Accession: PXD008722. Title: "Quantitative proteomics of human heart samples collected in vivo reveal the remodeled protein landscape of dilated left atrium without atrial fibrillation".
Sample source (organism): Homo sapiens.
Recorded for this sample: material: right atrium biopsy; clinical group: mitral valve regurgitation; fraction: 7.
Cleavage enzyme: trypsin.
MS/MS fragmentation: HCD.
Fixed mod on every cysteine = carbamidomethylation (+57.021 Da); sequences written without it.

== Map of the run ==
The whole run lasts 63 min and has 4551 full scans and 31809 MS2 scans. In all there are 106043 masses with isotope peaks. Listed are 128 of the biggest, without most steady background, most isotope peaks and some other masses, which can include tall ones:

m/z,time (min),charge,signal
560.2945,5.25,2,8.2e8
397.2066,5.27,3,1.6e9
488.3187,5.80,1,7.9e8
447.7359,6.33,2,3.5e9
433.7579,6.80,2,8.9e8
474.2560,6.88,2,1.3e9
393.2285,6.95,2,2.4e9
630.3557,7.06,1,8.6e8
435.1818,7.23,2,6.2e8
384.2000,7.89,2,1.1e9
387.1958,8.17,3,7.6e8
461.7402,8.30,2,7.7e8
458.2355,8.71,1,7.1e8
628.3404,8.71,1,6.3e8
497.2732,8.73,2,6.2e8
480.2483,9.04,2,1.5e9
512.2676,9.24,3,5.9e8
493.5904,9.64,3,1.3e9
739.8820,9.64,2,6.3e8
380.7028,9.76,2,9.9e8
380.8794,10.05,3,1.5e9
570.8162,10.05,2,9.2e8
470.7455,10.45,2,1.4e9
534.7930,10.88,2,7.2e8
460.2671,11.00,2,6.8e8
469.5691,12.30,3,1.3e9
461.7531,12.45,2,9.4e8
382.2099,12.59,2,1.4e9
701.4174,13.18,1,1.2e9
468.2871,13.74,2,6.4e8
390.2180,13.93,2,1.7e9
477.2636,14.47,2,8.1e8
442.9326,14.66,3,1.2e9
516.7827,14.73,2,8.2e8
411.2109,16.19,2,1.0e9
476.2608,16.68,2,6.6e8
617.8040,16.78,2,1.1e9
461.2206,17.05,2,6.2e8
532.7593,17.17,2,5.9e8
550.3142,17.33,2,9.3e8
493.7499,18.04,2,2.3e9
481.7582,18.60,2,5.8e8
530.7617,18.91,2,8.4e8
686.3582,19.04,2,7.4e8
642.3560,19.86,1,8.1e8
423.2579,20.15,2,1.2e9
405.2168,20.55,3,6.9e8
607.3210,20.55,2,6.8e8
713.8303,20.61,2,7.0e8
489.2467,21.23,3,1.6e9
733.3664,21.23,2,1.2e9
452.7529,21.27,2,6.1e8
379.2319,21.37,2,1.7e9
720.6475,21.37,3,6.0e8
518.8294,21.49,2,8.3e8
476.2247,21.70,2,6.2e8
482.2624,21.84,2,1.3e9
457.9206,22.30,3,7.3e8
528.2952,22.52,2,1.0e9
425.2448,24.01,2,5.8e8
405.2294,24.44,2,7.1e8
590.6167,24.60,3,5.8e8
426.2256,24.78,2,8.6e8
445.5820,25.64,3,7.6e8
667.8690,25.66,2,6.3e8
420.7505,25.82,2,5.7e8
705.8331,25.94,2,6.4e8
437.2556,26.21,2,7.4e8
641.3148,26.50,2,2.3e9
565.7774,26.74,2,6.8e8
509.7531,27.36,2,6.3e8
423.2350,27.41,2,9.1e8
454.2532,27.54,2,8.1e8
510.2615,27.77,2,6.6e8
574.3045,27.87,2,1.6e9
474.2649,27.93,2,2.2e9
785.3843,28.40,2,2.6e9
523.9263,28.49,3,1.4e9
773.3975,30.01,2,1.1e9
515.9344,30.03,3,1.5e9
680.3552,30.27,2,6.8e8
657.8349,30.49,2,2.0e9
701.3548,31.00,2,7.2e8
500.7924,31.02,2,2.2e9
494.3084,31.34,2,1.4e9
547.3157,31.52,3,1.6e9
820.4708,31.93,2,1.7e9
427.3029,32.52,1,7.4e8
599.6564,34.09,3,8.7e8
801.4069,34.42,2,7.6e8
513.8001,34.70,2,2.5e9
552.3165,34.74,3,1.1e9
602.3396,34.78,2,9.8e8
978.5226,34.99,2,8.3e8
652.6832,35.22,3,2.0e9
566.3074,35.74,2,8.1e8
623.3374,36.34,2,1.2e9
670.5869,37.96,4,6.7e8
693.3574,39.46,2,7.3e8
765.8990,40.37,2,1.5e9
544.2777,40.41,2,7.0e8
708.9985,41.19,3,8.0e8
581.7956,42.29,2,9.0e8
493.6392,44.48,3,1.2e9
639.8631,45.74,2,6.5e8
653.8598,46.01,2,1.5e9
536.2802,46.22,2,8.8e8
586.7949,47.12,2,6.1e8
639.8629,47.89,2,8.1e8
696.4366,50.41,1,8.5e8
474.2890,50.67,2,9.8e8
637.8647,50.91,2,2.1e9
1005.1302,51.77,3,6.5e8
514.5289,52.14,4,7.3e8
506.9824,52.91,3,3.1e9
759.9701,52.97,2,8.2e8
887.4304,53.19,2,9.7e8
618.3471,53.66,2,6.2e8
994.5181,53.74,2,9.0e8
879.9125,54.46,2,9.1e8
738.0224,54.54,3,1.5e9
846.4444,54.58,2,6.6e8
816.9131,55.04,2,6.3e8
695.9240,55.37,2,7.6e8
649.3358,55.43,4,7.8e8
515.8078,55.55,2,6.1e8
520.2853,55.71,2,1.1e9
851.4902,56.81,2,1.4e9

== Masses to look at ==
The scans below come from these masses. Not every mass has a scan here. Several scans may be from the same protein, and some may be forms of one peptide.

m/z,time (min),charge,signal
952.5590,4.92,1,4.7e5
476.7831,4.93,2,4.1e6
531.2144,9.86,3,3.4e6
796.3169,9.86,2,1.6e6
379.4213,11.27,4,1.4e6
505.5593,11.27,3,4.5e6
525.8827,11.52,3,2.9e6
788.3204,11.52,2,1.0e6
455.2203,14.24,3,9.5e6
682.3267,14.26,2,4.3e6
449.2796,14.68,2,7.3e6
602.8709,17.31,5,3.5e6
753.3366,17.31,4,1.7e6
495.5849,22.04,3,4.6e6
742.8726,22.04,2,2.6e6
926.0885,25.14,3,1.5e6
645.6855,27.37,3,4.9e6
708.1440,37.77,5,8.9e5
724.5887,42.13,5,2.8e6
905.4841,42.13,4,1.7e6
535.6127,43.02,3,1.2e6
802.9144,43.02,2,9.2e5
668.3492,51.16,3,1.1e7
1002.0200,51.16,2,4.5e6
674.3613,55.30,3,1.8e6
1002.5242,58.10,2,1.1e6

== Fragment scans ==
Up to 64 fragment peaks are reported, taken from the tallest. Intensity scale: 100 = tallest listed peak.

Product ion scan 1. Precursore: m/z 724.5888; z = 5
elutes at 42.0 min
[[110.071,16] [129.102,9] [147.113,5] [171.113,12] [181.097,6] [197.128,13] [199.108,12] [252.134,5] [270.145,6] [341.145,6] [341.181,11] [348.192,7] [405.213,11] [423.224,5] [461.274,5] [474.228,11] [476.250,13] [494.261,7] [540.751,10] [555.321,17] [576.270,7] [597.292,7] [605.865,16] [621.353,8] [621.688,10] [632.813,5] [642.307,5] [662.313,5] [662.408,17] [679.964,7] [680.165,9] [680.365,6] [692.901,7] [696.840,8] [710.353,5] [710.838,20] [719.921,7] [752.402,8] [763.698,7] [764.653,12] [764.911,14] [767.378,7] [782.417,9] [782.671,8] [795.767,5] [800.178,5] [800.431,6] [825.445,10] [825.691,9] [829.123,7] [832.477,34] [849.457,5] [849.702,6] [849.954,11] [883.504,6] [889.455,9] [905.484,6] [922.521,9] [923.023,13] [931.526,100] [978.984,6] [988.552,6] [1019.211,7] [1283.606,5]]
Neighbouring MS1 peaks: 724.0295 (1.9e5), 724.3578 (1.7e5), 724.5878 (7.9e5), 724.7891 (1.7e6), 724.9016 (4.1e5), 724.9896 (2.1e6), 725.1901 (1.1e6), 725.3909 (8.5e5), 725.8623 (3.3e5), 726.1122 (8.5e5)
Candidates:
  (-17.03)-QLPTAAPDKTEVTGDHIPTPQDLPQRKPSLVASK [fairly confident, 90%]
Source protein: cAMP-regulated phosphoprotein 19 (ARPP19, P56211)
Annotation:
ion	m/z
y17(2+)	931.526
y15(2+)	832.477
y12(2+)	662.408
y15(3+)	555.321
y11(2+)	605.865
Imm-H	110.071
a2	197.128
b5-H2O	476.250
y17-H2O(2+) isotope	923.023
int(PT)	199.108
int(VA)	171.113
int(PDK)	341.181
b4-H2O	405.213
y17(3+) isotope	621.688
y17-H2O(2+)	922.521
y1-H2O	129.102
y17(3+)	621.353
b5	494.261
y13(2+)	719.921
int(PQD)	341.145
int(PTA)	270.145
int(PT-H2O)	181.097
precursor(4+)	905.484
y22(3+)	795.767
b4	423.224
y1	147.113
int(PTA-H2O)	252.134

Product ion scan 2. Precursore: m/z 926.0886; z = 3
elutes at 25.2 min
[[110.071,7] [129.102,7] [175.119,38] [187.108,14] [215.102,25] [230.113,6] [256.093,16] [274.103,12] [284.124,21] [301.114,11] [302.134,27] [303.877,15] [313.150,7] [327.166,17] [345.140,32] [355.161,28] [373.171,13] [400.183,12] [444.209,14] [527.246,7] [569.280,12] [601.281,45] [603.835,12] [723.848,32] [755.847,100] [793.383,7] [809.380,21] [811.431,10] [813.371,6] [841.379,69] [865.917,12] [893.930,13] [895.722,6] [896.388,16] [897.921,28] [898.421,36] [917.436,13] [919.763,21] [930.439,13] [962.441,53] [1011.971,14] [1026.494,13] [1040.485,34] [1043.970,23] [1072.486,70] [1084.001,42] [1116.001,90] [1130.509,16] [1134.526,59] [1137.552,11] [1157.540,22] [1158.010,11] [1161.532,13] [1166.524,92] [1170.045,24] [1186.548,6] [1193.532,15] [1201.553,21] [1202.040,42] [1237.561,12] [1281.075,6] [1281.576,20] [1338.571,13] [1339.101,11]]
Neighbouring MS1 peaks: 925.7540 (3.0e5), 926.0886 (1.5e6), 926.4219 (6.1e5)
Candidates:
  VDSAATSGYEIGNPPDYRGQSCM(+15.99)KR as its M+1 isotope [confident, 99%]
Source protein: Low molecular weight phosphotyrosine protein phosphatase (ACP1, P24666)
Annotation:
ion	m/z
y12(2+)	755.847
y20(2+)	1166.524
y19(2+)	1116.001
y18(2+)	1072.486
y14(2+)	841.379
y20-CH4SO(2+)	1134.526
y16(2+)	962.441
y9(2+)	601.281
y21(2+)	1202.040
y19-CH4SO(2+)	1084.001
y1	175.119
y15(2+) isotope	898.421
y18-CH4SO(2+)	1040.485
y12-CH4SO(2+)	723.848
int(DSAA)	345.140
b4-H2O	355.161
y15(2+)	897.921
b3	302.134
b2	215.102
y21-CH4SO(2+)	1170.045
y17(2+)	1043.970
y14-CH4SO(2+)	809.380
b3-H2O	284.124
y9	1201.553
y23(2+) isotope	1281.576
int(DSA-H2O)	256.093
y21-NH3(2+)	1193.532
y17-CH4SO(2+)	1011.971
a2	187.108
b5	444.209
y16-CH4SO(2+)	930.439
b4	373.171
int(DSA)	274.103
y15-CH4SO(2+)	865.917
y9-CH4SO(2+)	569.280
y22(2+)	1237.561
y9-CH4SO	1137.552
y20-NH3(2+)	1158.010
b6-H2O	527.246
y23(2+)	1281.075
int(SAA)	230.113

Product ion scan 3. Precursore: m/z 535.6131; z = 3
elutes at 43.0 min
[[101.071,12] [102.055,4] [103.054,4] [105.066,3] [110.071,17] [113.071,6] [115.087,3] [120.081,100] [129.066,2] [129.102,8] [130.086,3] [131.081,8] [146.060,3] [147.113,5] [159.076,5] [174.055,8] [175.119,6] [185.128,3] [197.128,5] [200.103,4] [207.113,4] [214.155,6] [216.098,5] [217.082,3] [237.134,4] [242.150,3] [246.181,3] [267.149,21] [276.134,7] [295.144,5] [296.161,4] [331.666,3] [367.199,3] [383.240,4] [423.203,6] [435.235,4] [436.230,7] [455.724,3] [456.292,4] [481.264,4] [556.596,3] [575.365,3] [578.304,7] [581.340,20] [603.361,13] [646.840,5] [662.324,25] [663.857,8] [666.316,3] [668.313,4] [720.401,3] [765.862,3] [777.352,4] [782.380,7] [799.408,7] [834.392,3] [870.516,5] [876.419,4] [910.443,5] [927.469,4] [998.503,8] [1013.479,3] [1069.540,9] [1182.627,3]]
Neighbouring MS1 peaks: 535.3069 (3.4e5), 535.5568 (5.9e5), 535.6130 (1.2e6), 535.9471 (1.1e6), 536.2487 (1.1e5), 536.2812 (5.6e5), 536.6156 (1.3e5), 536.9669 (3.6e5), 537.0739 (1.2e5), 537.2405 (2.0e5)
Candidates:
  FFQLAAQW(+31.99)PTHVK [fairly confident, 90%]
Source protein: Phosphofurin acidic cluster sorting protein 1 (PACS1, Q6VY07)
Annotation:
ion	m/z
Imm-F	120.081
a2	267.149
y5	581.340
Imm-H	110.071
Imm-Q	101.071
y9	1069.540
y1-H2O	129.102
y8	998.503
y6-NH3	782.380
y6	799.408
int(FQ)	276.134
int(QL-CO)	214.155
b3	423.203
y7-NH3	910.443
b2	295.144
y11-H2O(2+)	646.840
y1	147.113
y7	927.469
y3	383.240
int(PTHV)	435.235
int(HV)	237.134
int(AQ)	200.103
int(QL)	242.150
y1-NH3	130.086
y2	246.181
int(LA)	185.128
y10	1182.627
y7-NH3(2+)	455.724

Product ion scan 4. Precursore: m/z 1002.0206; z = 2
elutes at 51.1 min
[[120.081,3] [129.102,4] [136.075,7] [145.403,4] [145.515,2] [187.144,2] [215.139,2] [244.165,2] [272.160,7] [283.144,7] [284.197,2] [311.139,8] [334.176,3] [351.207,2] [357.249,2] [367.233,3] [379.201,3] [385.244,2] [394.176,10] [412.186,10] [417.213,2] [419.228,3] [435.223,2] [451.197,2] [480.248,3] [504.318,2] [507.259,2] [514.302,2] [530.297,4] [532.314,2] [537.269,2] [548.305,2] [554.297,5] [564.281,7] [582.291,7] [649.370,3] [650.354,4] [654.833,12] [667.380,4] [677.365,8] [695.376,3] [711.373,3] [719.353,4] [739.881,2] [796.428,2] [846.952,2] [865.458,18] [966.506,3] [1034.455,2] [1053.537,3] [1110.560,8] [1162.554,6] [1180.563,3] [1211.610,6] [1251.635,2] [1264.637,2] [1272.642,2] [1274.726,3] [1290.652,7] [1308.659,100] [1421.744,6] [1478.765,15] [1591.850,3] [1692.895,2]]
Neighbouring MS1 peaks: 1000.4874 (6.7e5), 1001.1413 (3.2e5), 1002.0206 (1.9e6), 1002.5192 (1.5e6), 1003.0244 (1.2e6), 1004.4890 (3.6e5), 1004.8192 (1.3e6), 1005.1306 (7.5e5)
Candidates:
  YFTLGLPTGSTPLGCYKK [confident, 99%]
Source protein: Glucosamine-6-phosphate deaminase 1 (GNPDA1, P46926) (or a close relative)
Annotation:
ion	m/z
y12	1308.659
y7	865.458
y14	1478.765
y12(2+)	654.833
b3	412.186
b3-H2O	394.176
b2	311.139
b6-H2O	677.365
y10	1110.560
b5	582.291
Imm-Y	136.075
b5-H2O	564.281
y12-H2O	1290.652
a2	283.144
int(TLG)	272.160
y11	1211.610
y13	1421.744
a5	554.297
y1-H2O	129.102
a6	667.380
int(PLGCYK)	719.353
y8	966.506
y9	1053.537
y15	1591.850
b6	695.376
int(FTLG)	419.228
y13(2+)	711.373
Imm-F	120.081
int(TL)	215.139
y15(2+)	796.428
y16(2+)	846.952
int(TLGL)	385.244
b4-H2O	507.259
y16	1692.895
int(TL-CO)	187.144
y14(2+)	739.881
int(LGL)	284.197

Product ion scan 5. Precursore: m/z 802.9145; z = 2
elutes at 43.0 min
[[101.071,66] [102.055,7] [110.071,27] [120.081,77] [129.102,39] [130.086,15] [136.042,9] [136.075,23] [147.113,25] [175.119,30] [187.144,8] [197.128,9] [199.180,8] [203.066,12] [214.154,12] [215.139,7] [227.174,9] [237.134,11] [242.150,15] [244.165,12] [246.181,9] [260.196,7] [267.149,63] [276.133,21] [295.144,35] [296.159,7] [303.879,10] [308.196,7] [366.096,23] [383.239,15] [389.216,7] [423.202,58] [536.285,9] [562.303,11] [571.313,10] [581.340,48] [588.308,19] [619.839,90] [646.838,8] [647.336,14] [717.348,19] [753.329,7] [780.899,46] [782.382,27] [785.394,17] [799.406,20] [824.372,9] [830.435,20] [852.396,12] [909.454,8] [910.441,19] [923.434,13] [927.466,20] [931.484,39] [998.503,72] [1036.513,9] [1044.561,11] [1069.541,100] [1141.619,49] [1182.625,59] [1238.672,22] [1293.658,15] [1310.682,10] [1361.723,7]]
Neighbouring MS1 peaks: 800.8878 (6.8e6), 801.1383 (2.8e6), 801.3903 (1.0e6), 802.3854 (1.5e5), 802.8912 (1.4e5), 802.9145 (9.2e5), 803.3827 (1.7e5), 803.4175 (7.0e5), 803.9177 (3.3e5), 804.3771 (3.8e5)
Same neutral mass as scan 3, in a different charge state and at about the same time. Shared peaks include scan 3's y2, y3, y5, y6, y7, y8, y9 and y10.
Candidates:
  FFQLAAQW(+31.99)PTHVK [fairly confident, 90%]
Source protein: Phosphofurin acidic cluster sorting protein 1 (PACS1, Q6VY07)
Annotation:
ion	m/z
y9	1069.541
Imm-F	120.081
y8	998.503
Imm-Q	101.071
a2	267.149
y10	1182.625
b3	423.202
y5	581.340
y1-H2O	129.102
b2	295.144
y6-NH3	782.382
Imm-H	110.071
y1	147.113
int(FQ)	276.133
y6	799.406
y7	927.466
y7-NH3	910.441
y3	383.239
y11-NH3	1293.658
int(QL)	242.150
y1-NH3	130.086
y11-NH3(2+)	647.336
int(QL-CO)	214.154
int(HV)	237.134
y11	1310.682
y2	246.181
b4	536.285
y11-H2O(2+)	646.838
y7-H2O	909.454
int(FQL)	389.216

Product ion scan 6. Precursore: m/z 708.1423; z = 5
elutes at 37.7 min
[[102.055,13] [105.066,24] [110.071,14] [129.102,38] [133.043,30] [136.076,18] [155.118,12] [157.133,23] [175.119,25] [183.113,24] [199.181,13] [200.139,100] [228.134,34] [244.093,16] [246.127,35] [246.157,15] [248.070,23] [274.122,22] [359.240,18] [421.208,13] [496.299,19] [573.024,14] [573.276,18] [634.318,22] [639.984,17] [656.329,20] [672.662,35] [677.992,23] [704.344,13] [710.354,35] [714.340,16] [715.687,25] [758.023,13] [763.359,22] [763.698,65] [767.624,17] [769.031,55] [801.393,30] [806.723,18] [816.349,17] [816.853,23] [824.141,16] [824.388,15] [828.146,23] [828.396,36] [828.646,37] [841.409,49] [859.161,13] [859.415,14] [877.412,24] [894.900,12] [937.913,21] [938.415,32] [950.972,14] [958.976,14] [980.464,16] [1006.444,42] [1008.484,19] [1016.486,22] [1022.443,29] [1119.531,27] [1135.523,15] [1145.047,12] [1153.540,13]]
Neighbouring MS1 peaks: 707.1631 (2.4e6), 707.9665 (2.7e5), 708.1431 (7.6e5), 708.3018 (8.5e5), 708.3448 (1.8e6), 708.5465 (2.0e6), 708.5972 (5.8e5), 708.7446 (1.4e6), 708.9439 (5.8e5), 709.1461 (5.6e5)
Candidates: unassigned

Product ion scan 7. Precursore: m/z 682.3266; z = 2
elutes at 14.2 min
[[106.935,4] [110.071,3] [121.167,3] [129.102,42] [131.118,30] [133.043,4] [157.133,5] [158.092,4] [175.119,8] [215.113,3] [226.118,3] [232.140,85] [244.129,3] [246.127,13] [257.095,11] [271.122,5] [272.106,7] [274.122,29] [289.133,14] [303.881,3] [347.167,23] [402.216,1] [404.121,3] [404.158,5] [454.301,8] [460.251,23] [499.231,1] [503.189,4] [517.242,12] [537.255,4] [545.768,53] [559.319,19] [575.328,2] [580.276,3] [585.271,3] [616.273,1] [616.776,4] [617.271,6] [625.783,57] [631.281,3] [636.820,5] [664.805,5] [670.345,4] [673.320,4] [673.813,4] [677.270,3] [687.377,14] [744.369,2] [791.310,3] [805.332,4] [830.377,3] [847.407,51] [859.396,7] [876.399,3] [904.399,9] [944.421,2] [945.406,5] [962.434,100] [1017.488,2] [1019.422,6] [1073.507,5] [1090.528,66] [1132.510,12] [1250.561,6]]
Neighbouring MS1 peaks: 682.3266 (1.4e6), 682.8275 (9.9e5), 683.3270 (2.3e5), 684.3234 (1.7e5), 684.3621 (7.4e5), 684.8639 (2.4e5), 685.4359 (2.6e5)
Candidates:
  LCKDCQVIDGR [confident, 99%]
Source protein: Tubulin polymerization-promoting protein (TPPP, O94811)
Annotation:
ion	m/z
y8	962.434
y2	232.140
y9	1090.528
y10(2+)	625.783
y9(2+)	545.768
y7	847.407
b2	274.122
y3	347.167
y4	460.251
y5	559.319
int(CK)	289.133
y6	687.377
a2	246.127
b9	1132.510
b4	517.242
b7	904.399
y1	175.119
y10-NH3(2+)	617.271
y10	1250.561
int(CKD)	404.158
y9-NH3	1073.507
y8-NH3	945.406
y9-NH3(2+)	537.255
precursor-NH3(2+)	673.813
b6	805.332
Imm-C(cam)	133.043
precursor-H2O(2+)	673.320
y10-H2O(2+)	616.776
y6-NH3	670.345
y1-NH3	158.092
int(DCQV)	503.189
y7-NH3	830.377
int(KD)	244.129
b5	677.270
a7	876.399
int(DCQ)	404.121
y2-NH3	215.113
y8-H2O	944.421
b8	1017.488
b3	402.216
b4-H2O	499.231

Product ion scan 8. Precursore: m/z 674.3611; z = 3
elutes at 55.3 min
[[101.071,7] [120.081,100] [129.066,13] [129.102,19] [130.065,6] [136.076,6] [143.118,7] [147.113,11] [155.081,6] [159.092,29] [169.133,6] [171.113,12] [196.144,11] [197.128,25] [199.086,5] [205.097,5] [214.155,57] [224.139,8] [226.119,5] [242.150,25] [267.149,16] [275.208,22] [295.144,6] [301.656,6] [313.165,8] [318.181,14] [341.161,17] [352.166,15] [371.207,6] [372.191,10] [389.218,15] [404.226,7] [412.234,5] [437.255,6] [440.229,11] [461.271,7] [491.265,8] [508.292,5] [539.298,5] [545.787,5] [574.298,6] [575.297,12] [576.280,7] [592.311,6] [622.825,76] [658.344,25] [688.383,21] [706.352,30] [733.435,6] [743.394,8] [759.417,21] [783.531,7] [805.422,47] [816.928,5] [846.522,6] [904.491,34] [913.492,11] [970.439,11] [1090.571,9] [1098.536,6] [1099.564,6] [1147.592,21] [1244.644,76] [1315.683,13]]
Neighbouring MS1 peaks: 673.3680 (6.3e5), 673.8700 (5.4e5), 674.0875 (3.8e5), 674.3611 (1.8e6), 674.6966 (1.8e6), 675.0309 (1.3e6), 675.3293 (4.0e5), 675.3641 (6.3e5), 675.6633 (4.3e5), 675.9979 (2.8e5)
Candidates:
  QIFFGLAPGWVVNMADKK [confident, 99%]
Source protein: Large ribosomal subunit protein uL15m (MRPL15, Q9P015)
Annotation:
ion	m/z
Imm-F	120.081
y11	1244.644
y11(2+)	622.825
a2	214.155
y7	805.422
y8	904.491
y6	706.352
Imm-W	159.092
y12(2+)	658.344
b2	242.150
y2	275.208
b6-H2O	688.383
y10	1147.592
b7-H2O	759.417
y1-H2O	129.102
int(PGW)	341.161
int(FF-CO)	267.149
b3	389.218
int(FFG)	352.166
int(FGL)	318.181
y12	1315.683
int(GL)	171.113
b5-H2O	575.297
int(PGWV)	440.229
y1	147.113
b9-H2O	913.492
b3-NH3	372.191
y9	1090.571
y14(2+)	743.394
b2-H2O	224.139
y4	461.271
a1	101.071
b5-NH3	576.280
int(GL-CO)	143.118
y10(2+)	574.298
b10-H2O	1099.564
y5	592.311
int(FF)	295.144
int(PG)	155.081
b3-H2O	371.207
int(PGWVV)	539.298
int(APG)	226.119
y15(2+)	816.928
int(FG)	205.097
y9(2+)	545.787

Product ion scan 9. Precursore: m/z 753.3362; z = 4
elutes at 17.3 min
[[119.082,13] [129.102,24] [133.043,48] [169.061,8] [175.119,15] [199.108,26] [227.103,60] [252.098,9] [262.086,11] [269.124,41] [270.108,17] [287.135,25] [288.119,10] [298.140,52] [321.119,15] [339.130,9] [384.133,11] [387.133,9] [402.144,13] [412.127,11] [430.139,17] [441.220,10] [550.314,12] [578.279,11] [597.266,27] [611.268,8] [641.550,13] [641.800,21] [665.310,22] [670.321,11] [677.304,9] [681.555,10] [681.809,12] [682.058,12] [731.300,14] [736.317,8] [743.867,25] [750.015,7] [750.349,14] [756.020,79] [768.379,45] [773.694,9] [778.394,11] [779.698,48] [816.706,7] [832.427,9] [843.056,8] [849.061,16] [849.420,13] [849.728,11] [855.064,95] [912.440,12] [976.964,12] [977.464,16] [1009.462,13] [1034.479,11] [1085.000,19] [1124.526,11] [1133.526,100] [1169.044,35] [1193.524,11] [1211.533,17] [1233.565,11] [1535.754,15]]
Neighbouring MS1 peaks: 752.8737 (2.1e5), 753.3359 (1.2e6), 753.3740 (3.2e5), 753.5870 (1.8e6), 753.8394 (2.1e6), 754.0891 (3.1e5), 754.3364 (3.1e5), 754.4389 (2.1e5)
Candidates:
  EGTCPEAPTDECKPVKW(+15.99)CALSHHER [fairly confident, 90%]
Source protein: Serotransferrin (TF, P02787)
Annotation:
ion	m/z
y18(2+)	1133.526
y21(3+)	855.064
y18(3+)	756.020
int(PE)	227.103
int(PEA)	298.140
y19(3+)	779.698
Imm-C(cam)	133.043
y12(2+)	768.379
y19(2+)	1169.044
y9-H2O(2+)	597.266
int(PT)	199.108
y2-NH3	287.135
y5	665.310
y17(2+)	1085.000
y9	1211.533
b3-H2O	270.108
b4-H2O	430.139
y15(2+) isotope	977.464
y1	175.119
y12	1535.754
int(PTDECK)	731.300
y8	1009.462
y22(4+) 2nd isotope	682.058
y14(2+)	912.440
y15(2+)	976.964
y22(4+) isotope	681.809
y10(2+)	670.321
y18-H2O(2+)	1124.526
y9-H2O	1193.524
y6	778.394
y20(2+)	1233.565
y4	578.279
y16(2+)	1034.479
int(TC)	262.086
y3	441.220
y22(4+)	681.555
b3	288.119
int(CPE)	387.133
y13(2+)	832.427
int(PEAPTD)	611.268
b2-H2O	169.061

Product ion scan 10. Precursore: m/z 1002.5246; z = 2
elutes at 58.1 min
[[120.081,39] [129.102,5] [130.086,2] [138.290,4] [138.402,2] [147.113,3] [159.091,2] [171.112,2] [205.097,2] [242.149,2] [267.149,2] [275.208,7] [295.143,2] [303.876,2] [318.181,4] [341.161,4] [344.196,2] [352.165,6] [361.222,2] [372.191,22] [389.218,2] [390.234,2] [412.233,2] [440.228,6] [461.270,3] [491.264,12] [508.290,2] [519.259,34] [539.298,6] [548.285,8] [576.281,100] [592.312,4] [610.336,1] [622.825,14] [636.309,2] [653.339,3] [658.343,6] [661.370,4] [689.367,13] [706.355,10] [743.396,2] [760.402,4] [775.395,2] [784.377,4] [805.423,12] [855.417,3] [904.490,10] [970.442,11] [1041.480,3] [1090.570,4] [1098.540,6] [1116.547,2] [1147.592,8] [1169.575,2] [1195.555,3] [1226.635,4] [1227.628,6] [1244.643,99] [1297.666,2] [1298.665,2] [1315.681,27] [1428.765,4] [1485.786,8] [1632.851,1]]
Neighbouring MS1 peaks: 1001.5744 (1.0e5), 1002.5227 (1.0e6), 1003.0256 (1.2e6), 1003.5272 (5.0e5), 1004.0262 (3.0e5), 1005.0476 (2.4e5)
Compared with scan 8, the neutral mass is about 17.03 Da lighter. The peaks in common include that scan's y8, y9, y10, y11, y11(2+), y12, y12(2+) and y14(2+). Shifted by that mass: that scan's b3 to 372.191.
Candidates:
  (-17.03)-QIFFGLAPGWVVNMADKK [confident, 99%]
Source protein: Large ribosomal subunit protein uL15m (MRPL15, Q9P015)
Annotation:
ion	m/z
b5	576.281
y11	1244.643
Imm-F	120.081
b4	519.259
y12	1315.681
b3	372.191
y11(2+)	622.825
b6	689.367
a4	491.264
y7	805.423
y8	904.490
y6	706.355
y10	1147.592
y14	1485.786
a5	548.285
y2	275.208
int(PGWV)	440.228
int(FFG)	352.165
y12(2+)	658.343
y11-NH3	1227.628
int(PGWVV)	539.298
y1-H2O	129.102
y5	592.312
a6	661.370
int(PGW)	341.161
int(FGL)	318.181
b7	760.402
y9	1090.570
y11-H2O	1226.635
y13	1428.765
y4	461.270
y1	147.113
int(PGWVVN)	653.339
int(FF-CO)	267.149
int(FF)	295.143
Imm-W	159.091
int(FG)	205.097
int(GL)	171.112
a3	344.196
y12-NH3	1298.665
int(GLA)	242.149
y14(2+)	743.396
y12-H2O	1297.666
y1-NH3	130.086
int(FGLA)	389.218
y3	390.234
y15	1632.851

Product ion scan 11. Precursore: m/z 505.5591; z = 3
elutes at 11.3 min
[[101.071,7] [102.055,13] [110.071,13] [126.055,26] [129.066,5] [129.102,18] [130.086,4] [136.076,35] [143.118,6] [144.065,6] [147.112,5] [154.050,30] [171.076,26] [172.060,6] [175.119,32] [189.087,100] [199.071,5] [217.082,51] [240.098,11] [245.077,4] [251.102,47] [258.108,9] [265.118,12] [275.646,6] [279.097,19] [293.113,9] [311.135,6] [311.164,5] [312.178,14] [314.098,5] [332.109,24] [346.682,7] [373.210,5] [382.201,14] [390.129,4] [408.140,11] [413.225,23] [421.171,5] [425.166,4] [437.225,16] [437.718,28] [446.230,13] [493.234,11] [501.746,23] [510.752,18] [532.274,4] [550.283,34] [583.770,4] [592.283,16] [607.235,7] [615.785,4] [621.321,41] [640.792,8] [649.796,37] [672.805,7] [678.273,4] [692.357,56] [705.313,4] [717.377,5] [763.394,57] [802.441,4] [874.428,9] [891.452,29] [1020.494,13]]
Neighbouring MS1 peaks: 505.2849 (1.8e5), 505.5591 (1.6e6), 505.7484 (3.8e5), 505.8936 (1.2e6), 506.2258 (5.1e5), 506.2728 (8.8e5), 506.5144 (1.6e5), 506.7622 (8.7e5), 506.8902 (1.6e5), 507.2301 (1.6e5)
Candidates:
  SEDYEQAAAHTHR [confident, 99%]
Source protein: Conserved oligomeric Golgi complex subunit 4 (COG4, Q9H9E3)
Annotation:
ion	m/z
a2	189.087
y7	763.394
y6	692.357
b2	217.082
int(DY-CO)	251.102
y5	621.321
y11(2+)	649.796
Imm-Y	136.076
y4	550.283
y1	175.119
y8	891.452
y8-NH3(2+)	437.718
b3	332.109
y9-H2O(2+)	501.746
y3	413.225
int(DY)	279.097
y9(2+)	510.752
y10(2+)	592.283
y8-H2O(2+)	437.225
y2	312.178
y7(2+)	382.201
y9	1020.494
Imm-H	110.071
Imm-E	102.055
y8(2+)	446.230
int(YE-CO)	265.118
int(EQ-H2O)	240.098
int(EDY)	408.140
int(EQ)	258.108
int(YE)	293.113
y8-NH3	874.428
y11-H2O(2+)	640.792
y6(2+)	346.682
Imm-Q	101.071
y4(2+)	275.646
b3-H2O	314.098
int(YEQ)	421.171
y5(2+)	311.164
b2-H2O	199.071
y4-H2O	532.274
y12-H2O(2+)	705.313
int(ED)	245.077
int(EDY-H2O)	390.129
y10-NH3(2+)	583.770

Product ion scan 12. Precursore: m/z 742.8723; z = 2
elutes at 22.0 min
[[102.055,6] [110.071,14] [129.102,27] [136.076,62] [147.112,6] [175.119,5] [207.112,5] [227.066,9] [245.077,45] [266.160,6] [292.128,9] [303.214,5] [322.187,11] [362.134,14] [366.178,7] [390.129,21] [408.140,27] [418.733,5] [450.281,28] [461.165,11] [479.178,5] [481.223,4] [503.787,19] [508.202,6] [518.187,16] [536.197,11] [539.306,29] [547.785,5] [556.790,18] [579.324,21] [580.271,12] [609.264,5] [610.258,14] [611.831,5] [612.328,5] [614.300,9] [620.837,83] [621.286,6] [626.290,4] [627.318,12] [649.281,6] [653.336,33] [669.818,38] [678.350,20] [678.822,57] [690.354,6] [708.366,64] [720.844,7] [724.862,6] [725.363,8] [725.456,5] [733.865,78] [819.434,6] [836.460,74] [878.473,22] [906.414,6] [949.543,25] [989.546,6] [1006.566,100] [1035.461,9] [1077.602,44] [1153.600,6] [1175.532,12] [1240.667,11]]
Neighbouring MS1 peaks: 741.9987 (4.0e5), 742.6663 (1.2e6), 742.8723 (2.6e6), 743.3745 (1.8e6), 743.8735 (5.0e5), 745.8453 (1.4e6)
Candidates:
  EDYAGLKEEFRK [confident, 99%]
Source protein: Glutathione S-transferase omega-1 (GSTO1, P78417)
Annotation:
ion	m/z
y8	1006.566
y10(2+)	620.837
precursor-H2O(2+)	733.865
y6	836.460
y5	708.366
Imm-Y	136.076
b2	245.077
y9	1077.602
b11(2+)	669.818
y9(2+)	539.306
y3	450.281
y1-H2O	129.102
b3	408.140
y7	949.543
b3-H2O	390.129
y4	579.324
y11(2+)	678.350
y8(2+)	503.787
b5-H2O	518.187
b5	536.197
y10	1240.667
b4-H2O	461.165
b9	1035.461
int(YAG)	292.128
b2-H2O	227.066
a6	621.286
y5-H2O	690.354
y8-NH3	989.546
a1	102.055
y1	147.112
b6	649.281
b8	906.414
y6-NH3	819.434
a5	508.202
y2	303.214
y6(2+)	418.733
b4	479.178
y10-NH3(2+)	612.328
y10-H2O(2+)	611.831

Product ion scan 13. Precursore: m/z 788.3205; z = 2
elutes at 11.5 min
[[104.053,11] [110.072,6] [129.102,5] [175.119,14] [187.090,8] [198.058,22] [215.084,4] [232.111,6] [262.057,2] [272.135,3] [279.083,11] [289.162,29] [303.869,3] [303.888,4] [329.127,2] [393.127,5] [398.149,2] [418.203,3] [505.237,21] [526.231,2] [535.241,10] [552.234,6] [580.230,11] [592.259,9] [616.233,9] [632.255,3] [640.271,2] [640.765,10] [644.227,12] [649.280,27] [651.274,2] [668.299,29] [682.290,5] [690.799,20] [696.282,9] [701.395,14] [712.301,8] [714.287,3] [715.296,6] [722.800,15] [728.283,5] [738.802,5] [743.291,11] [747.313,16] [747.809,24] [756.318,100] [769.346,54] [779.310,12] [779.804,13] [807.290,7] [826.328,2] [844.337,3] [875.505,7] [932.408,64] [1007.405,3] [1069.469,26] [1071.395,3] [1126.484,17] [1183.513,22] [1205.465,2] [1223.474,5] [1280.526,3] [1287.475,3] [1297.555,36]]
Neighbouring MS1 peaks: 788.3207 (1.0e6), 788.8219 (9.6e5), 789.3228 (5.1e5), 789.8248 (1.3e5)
Candidates:
  MM(+15.99)NGGHYTYSENR [confident, 98%]
Source protein: Parkinson disease protein 7 (PARK7, Q99497)
Annotation:
ion	m/z
precursor-CH4SO(2+)	756.318
y7	932.408
y6	769.346
y11	1297.555
y5	668.299
y2	289.162
y11(2+)	649.280
y8	1069.469
y10	1183.513
y4	505.237
y12-CH4SO(2+)	690.799
y9	1126.484
y12(2+)	722.800
y1	175.119
precursor-NH3(2+)	779.804
b6	644.227
precursor-H2O(2+)	779.310
b2	279.083
b7-CH4SO	743.291
b6-CH4SO	580.230
Imm-M	104.053
y8(2+)	535.241
y11-NH3(2+)	640.765
y10(2+)	592.259
a6	616.233
b7	807.290
Imm-H	110.072
b11-CH4SO	1223.474
b3	393.127
b2-CH4SO	215.084
y11-NH3	1280.526
b8-CH4SO	844.337
b9-CH4SO	1007.405
b11	1287.475
y12-NH3(2+)	714.287
y3	418.203
b9	1071.395
y2-NH3	272.135
y8-H2O(2+)	526.231
y5-NH3	651.274
b3-CH4SO	329.127
y11-H2O(2+)	640.271

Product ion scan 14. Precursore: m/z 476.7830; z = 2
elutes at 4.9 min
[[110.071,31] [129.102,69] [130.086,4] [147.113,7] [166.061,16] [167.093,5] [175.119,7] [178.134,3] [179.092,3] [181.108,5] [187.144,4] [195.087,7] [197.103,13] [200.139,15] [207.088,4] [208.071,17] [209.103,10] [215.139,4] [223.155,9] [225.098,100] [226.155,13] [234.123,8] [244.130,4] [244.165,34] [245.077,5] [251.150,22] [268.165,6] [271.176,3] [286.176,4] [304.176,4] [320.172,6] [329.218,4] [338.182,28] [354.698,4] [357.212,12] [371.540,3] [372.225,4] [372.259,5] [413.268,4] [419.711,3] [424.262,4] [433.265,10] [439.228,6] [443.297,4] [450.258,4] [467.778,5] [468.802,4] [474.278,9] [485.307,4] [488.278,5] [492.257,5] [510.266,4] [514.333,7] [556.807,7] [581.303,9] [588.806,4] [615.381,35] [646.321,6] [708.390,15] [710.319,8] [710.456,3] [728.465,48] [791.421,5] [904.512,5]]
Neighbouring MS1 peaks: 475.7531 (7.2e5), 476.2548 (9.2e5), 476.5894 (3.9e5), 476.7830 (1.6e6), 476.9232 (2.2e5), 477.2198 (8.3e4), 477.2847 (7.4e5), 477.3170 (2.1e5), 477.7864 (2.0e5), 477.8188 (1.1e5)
Candidates:
  SHLTAAKPK [confident, 99%]
Source protein: Protein TANC1 (TANC1, Q9C0D5)
Annotation:
ion	m/z
b2	225.098
y1-H2O	129.102
y7	728.465
y6	615.381
y2	244.165
Imm-H	110.071
b3	338.182
int(HL)	251.150
int(AK)	200.139
a2	197.103
y2-H2O	226.155
int(LTAA)	357.212
y8(2+)	433.265
int(HL-CO)	223.155
b6	581.303
y5	514.333
y1	147.113
b4	439.228
int(LTA-H2O)	268.165
b3-H2O	320.172
precursor-H2O(2+)	467.778
b5-H2O	492.257
y3	372.259
int(TAAK)	372.225
b5	510.266
b2-H2O	207.088
y4	443.297
int(LT-CO)	187.144
int(LTA)	286.176
int(TAA)	244.130
y8-H2O(2+)	424.262
int(LT)	215.139
y1-NH3	130.086
y7-H2O	710.456
int(AAK)	271.176

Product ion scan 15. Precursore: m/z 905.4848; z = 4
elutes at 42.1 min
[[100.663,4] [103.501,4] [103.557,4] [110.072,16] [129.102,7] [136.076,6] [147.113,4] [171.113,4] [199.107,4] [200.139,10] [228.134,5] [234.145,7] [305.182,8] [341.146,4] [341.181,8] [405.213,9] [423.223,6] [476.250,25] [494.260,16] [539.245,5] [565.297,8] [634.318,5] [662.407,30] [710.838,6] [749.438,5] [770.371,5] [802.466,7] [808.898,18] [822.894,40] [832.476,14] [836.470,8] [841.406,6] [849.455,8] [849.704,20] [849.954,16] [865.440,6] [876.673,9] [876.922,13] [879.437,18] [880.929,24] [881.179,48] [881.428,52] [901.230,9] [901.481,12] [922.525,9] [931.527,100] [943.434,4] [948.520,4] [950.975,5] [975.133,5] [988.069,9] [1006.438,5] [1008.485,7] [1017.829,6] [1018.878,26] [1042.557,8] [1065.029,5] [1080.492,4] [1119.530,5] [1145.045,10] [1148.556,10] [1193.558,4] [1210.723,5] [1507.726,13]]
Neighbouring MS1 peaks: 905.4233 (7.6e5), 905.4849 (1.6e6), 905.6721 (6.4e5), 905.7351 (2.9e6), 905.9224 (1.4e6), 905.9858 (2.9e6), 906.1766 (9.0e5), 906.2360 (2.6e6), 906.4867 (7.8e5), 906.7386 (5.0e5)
The same neutral mass as scan 1, at another charge and at about the same time. The peaks in common include scan 1's b4, b5, y1, y12(2+), y15(2+) and y17(2+).
Candidates:
  (-17.03)-QLPTAAPDKTEVTGDHIPTPQDLPQRKPSLVASK [fairly confident, 90%]
Source protein: cAMP-regulated phosphoprotein 19 (ARPP19, P56211)
Annotation:
ion	m/z
y17(2+)	931.527
b16(2+)	822.894
y12(2+)	662.407
y28(3+)	1018.878
b5-H2O	476.250
y32(4+) isotope	849.704
b17(2+)	879.437
y32(4+) 2nd isotope	849.954
b5	494.260
Imm-H	110.072
y15(2+)	832.476
b15	1507.726
precursor-NH3(4+) isotope	901.481
b22(2+)	1148.556
b4-H2O	405.213
precursor-NH3(4+)	901.230
y18(2+)	988.069
y17-H2O(2+)	922.525
y32(4+)	849.455
y29(3+)	1042.557
b6	565.297
int(PDK)	341.181
y3	305.182
y2	234.145
y1-H2O	129.102
b4	423.223
y11	1210.723
int(PTPQD)	539.245
int(VA)	171.113
int(PT)	199.107
int(PQD)	341.146
y1	147.113

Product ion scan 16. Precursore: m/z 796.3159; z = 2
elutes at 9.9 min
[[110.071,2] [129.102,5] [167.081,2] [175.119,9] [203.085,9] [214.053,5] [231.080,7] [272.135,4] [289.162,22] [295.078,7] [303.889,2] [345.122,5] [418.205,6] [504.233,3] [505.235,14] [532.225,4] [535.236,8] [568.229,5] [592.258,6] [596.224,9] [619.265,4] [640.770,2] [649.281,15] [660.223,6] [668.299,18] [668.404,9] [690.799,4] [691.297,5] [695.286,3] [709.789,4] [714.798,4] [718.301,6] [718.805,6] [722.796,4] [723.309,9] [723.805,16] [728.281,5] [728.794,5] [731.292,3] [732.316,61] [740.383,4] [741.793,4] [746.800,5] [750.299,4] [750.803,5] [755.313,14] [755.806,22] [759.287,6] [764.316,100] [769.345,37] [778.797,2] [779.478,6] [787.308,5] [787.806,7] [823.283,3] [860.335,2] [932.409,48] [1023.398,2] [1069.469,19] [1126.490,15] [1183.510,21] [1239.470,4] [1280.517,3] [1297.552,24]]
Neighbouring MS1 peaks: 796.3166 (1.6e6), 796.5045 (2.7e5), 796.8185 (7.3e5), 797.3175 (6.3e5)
Against scan 13, the neutral mass is about 15.99 Da heavier. The peaks in common include that scan's y8, y8(2+), y9, y10, y10(2+), y11, y11(2+) and y12(2+). Moved by the same mass: that scan's b2 to 295.078, b6 to 660.223, b7 to 823.283.
Candidates:
  M(+15.99)M(+15.99)NGGHYTYSENR [confident, 99%]
Source protein: Parkinson disease protein 7 (PARK7, Q99497)
Annotation:
ion	m/z
precursor-CH4SO(2+)	764.316
y7	932.409
y6	769.345
y11	1297.552
y2	289.162
y10	1183.510
y8	1069.469
y5	668.299
y11(2+)	649.281
y9	1126.490
y4	505.235
y1	175.119
b6-CH4SO	596.224
y8(2+)	535.236
precursor-NH3(2+)	787.806
b2	295.078
b2-CH4SO	231.080
b7-CH4SO	759.287
b6	660.223
y3	418.205
y10(2+)	592.258
y12-CH4SO(2+) isotope	691.297
precursor-H2O(2+)	787.308
b3-CH4SO	345.122
y12-CH4SO(2+)	690.799
b11-CH4SO	1239.470
y2-NH3	272.135
y12(2+)	722.796
b7	823.283
y11-NH3	1280.517
b9-CH4SO	1023.398
b8-CH4SO	860.335
Imm-H	110.071
y11-NH3(2+)	640.770

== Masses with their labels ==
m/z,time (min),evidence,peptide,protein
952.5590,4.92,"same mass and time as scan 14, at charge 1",SHLTAAKPK,TANC1
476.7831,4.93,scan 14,SHLTAAKPK,TANC1
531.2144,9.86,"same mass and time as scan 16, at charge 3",M(+15.99)M(+15.99)NGGHYTYSENR,PARK7
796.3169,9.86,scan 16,M(+15.99)M(+15.99)NGGHYTYSENR,PARK7
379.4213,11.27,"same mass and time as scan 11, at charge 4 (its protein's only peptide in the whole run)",SEDYEQAAAHTHR,COG4 (rests on one peptide)
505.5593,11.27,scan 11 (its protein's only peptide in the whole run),SEDYEQAAAHTHR,COG4 (rests on one peptide)
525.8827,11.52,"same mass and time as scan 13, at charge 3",MM(+15.99)NGGHYTYSENR,PARK7
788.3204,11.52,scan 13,MM(+15.99)NGGHYTYSENR,PARK7
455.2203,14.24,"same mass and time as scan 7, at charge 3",LCKDCQVIDGR,TPPP
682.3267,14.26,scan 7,LCKDCQVIDGR,TPPP
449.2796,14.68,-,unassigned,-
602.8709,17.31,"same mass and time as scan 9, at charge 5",EGTCPEAPTDECKPVKW(+15.99)CALSHHER,TF
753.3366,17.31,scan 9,EGTCPEAPTDECKPVKW(+15.99)CALSHHER,TF
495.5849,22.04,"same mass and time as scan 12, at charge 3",EDYAGLKEEFRK,GSTO1
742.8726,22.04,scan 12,EDYAGLKEEFRK,GSTO1
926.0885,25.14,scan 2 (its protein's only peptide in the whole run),VDSAATSGYEIGNPPDYRGQSCM(+15.99)KR as its M+1 isotope,ACP1 (rests on one peptide)
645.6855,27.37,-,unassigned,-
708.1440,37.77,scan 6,unassigned,-
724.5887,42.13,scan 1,(-17.03)-QLPTAAPDKTEVTGDHIPTPQDLPQRKPSLVASK,ARPP19
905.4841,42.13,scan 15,(-17.03)-QLPTAAPDKTEVTGDHIPTPQDLPQRKPSLVASK,ARPP19
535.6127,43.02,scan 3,FFQLAAQW(+31.99)PTHVK,PACS1
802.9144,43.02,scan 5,FFQLAAQW(+31.99)PTHVK,PACS1
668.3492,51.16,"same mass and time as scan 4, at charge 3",YFTLGLPTGSTPLGCYKK,GNPDA1 (or a close relative)
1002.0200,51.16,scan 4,YFTLGLPTGSTPLGCYKK,GNPDA1 (or a close relative)
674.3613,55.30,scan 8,QIFFGLAPGWVVNMADKK,MRPL15
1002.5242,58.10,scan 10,(-17.03)-QIFFGLAPGWVVNMADKK,MRPL15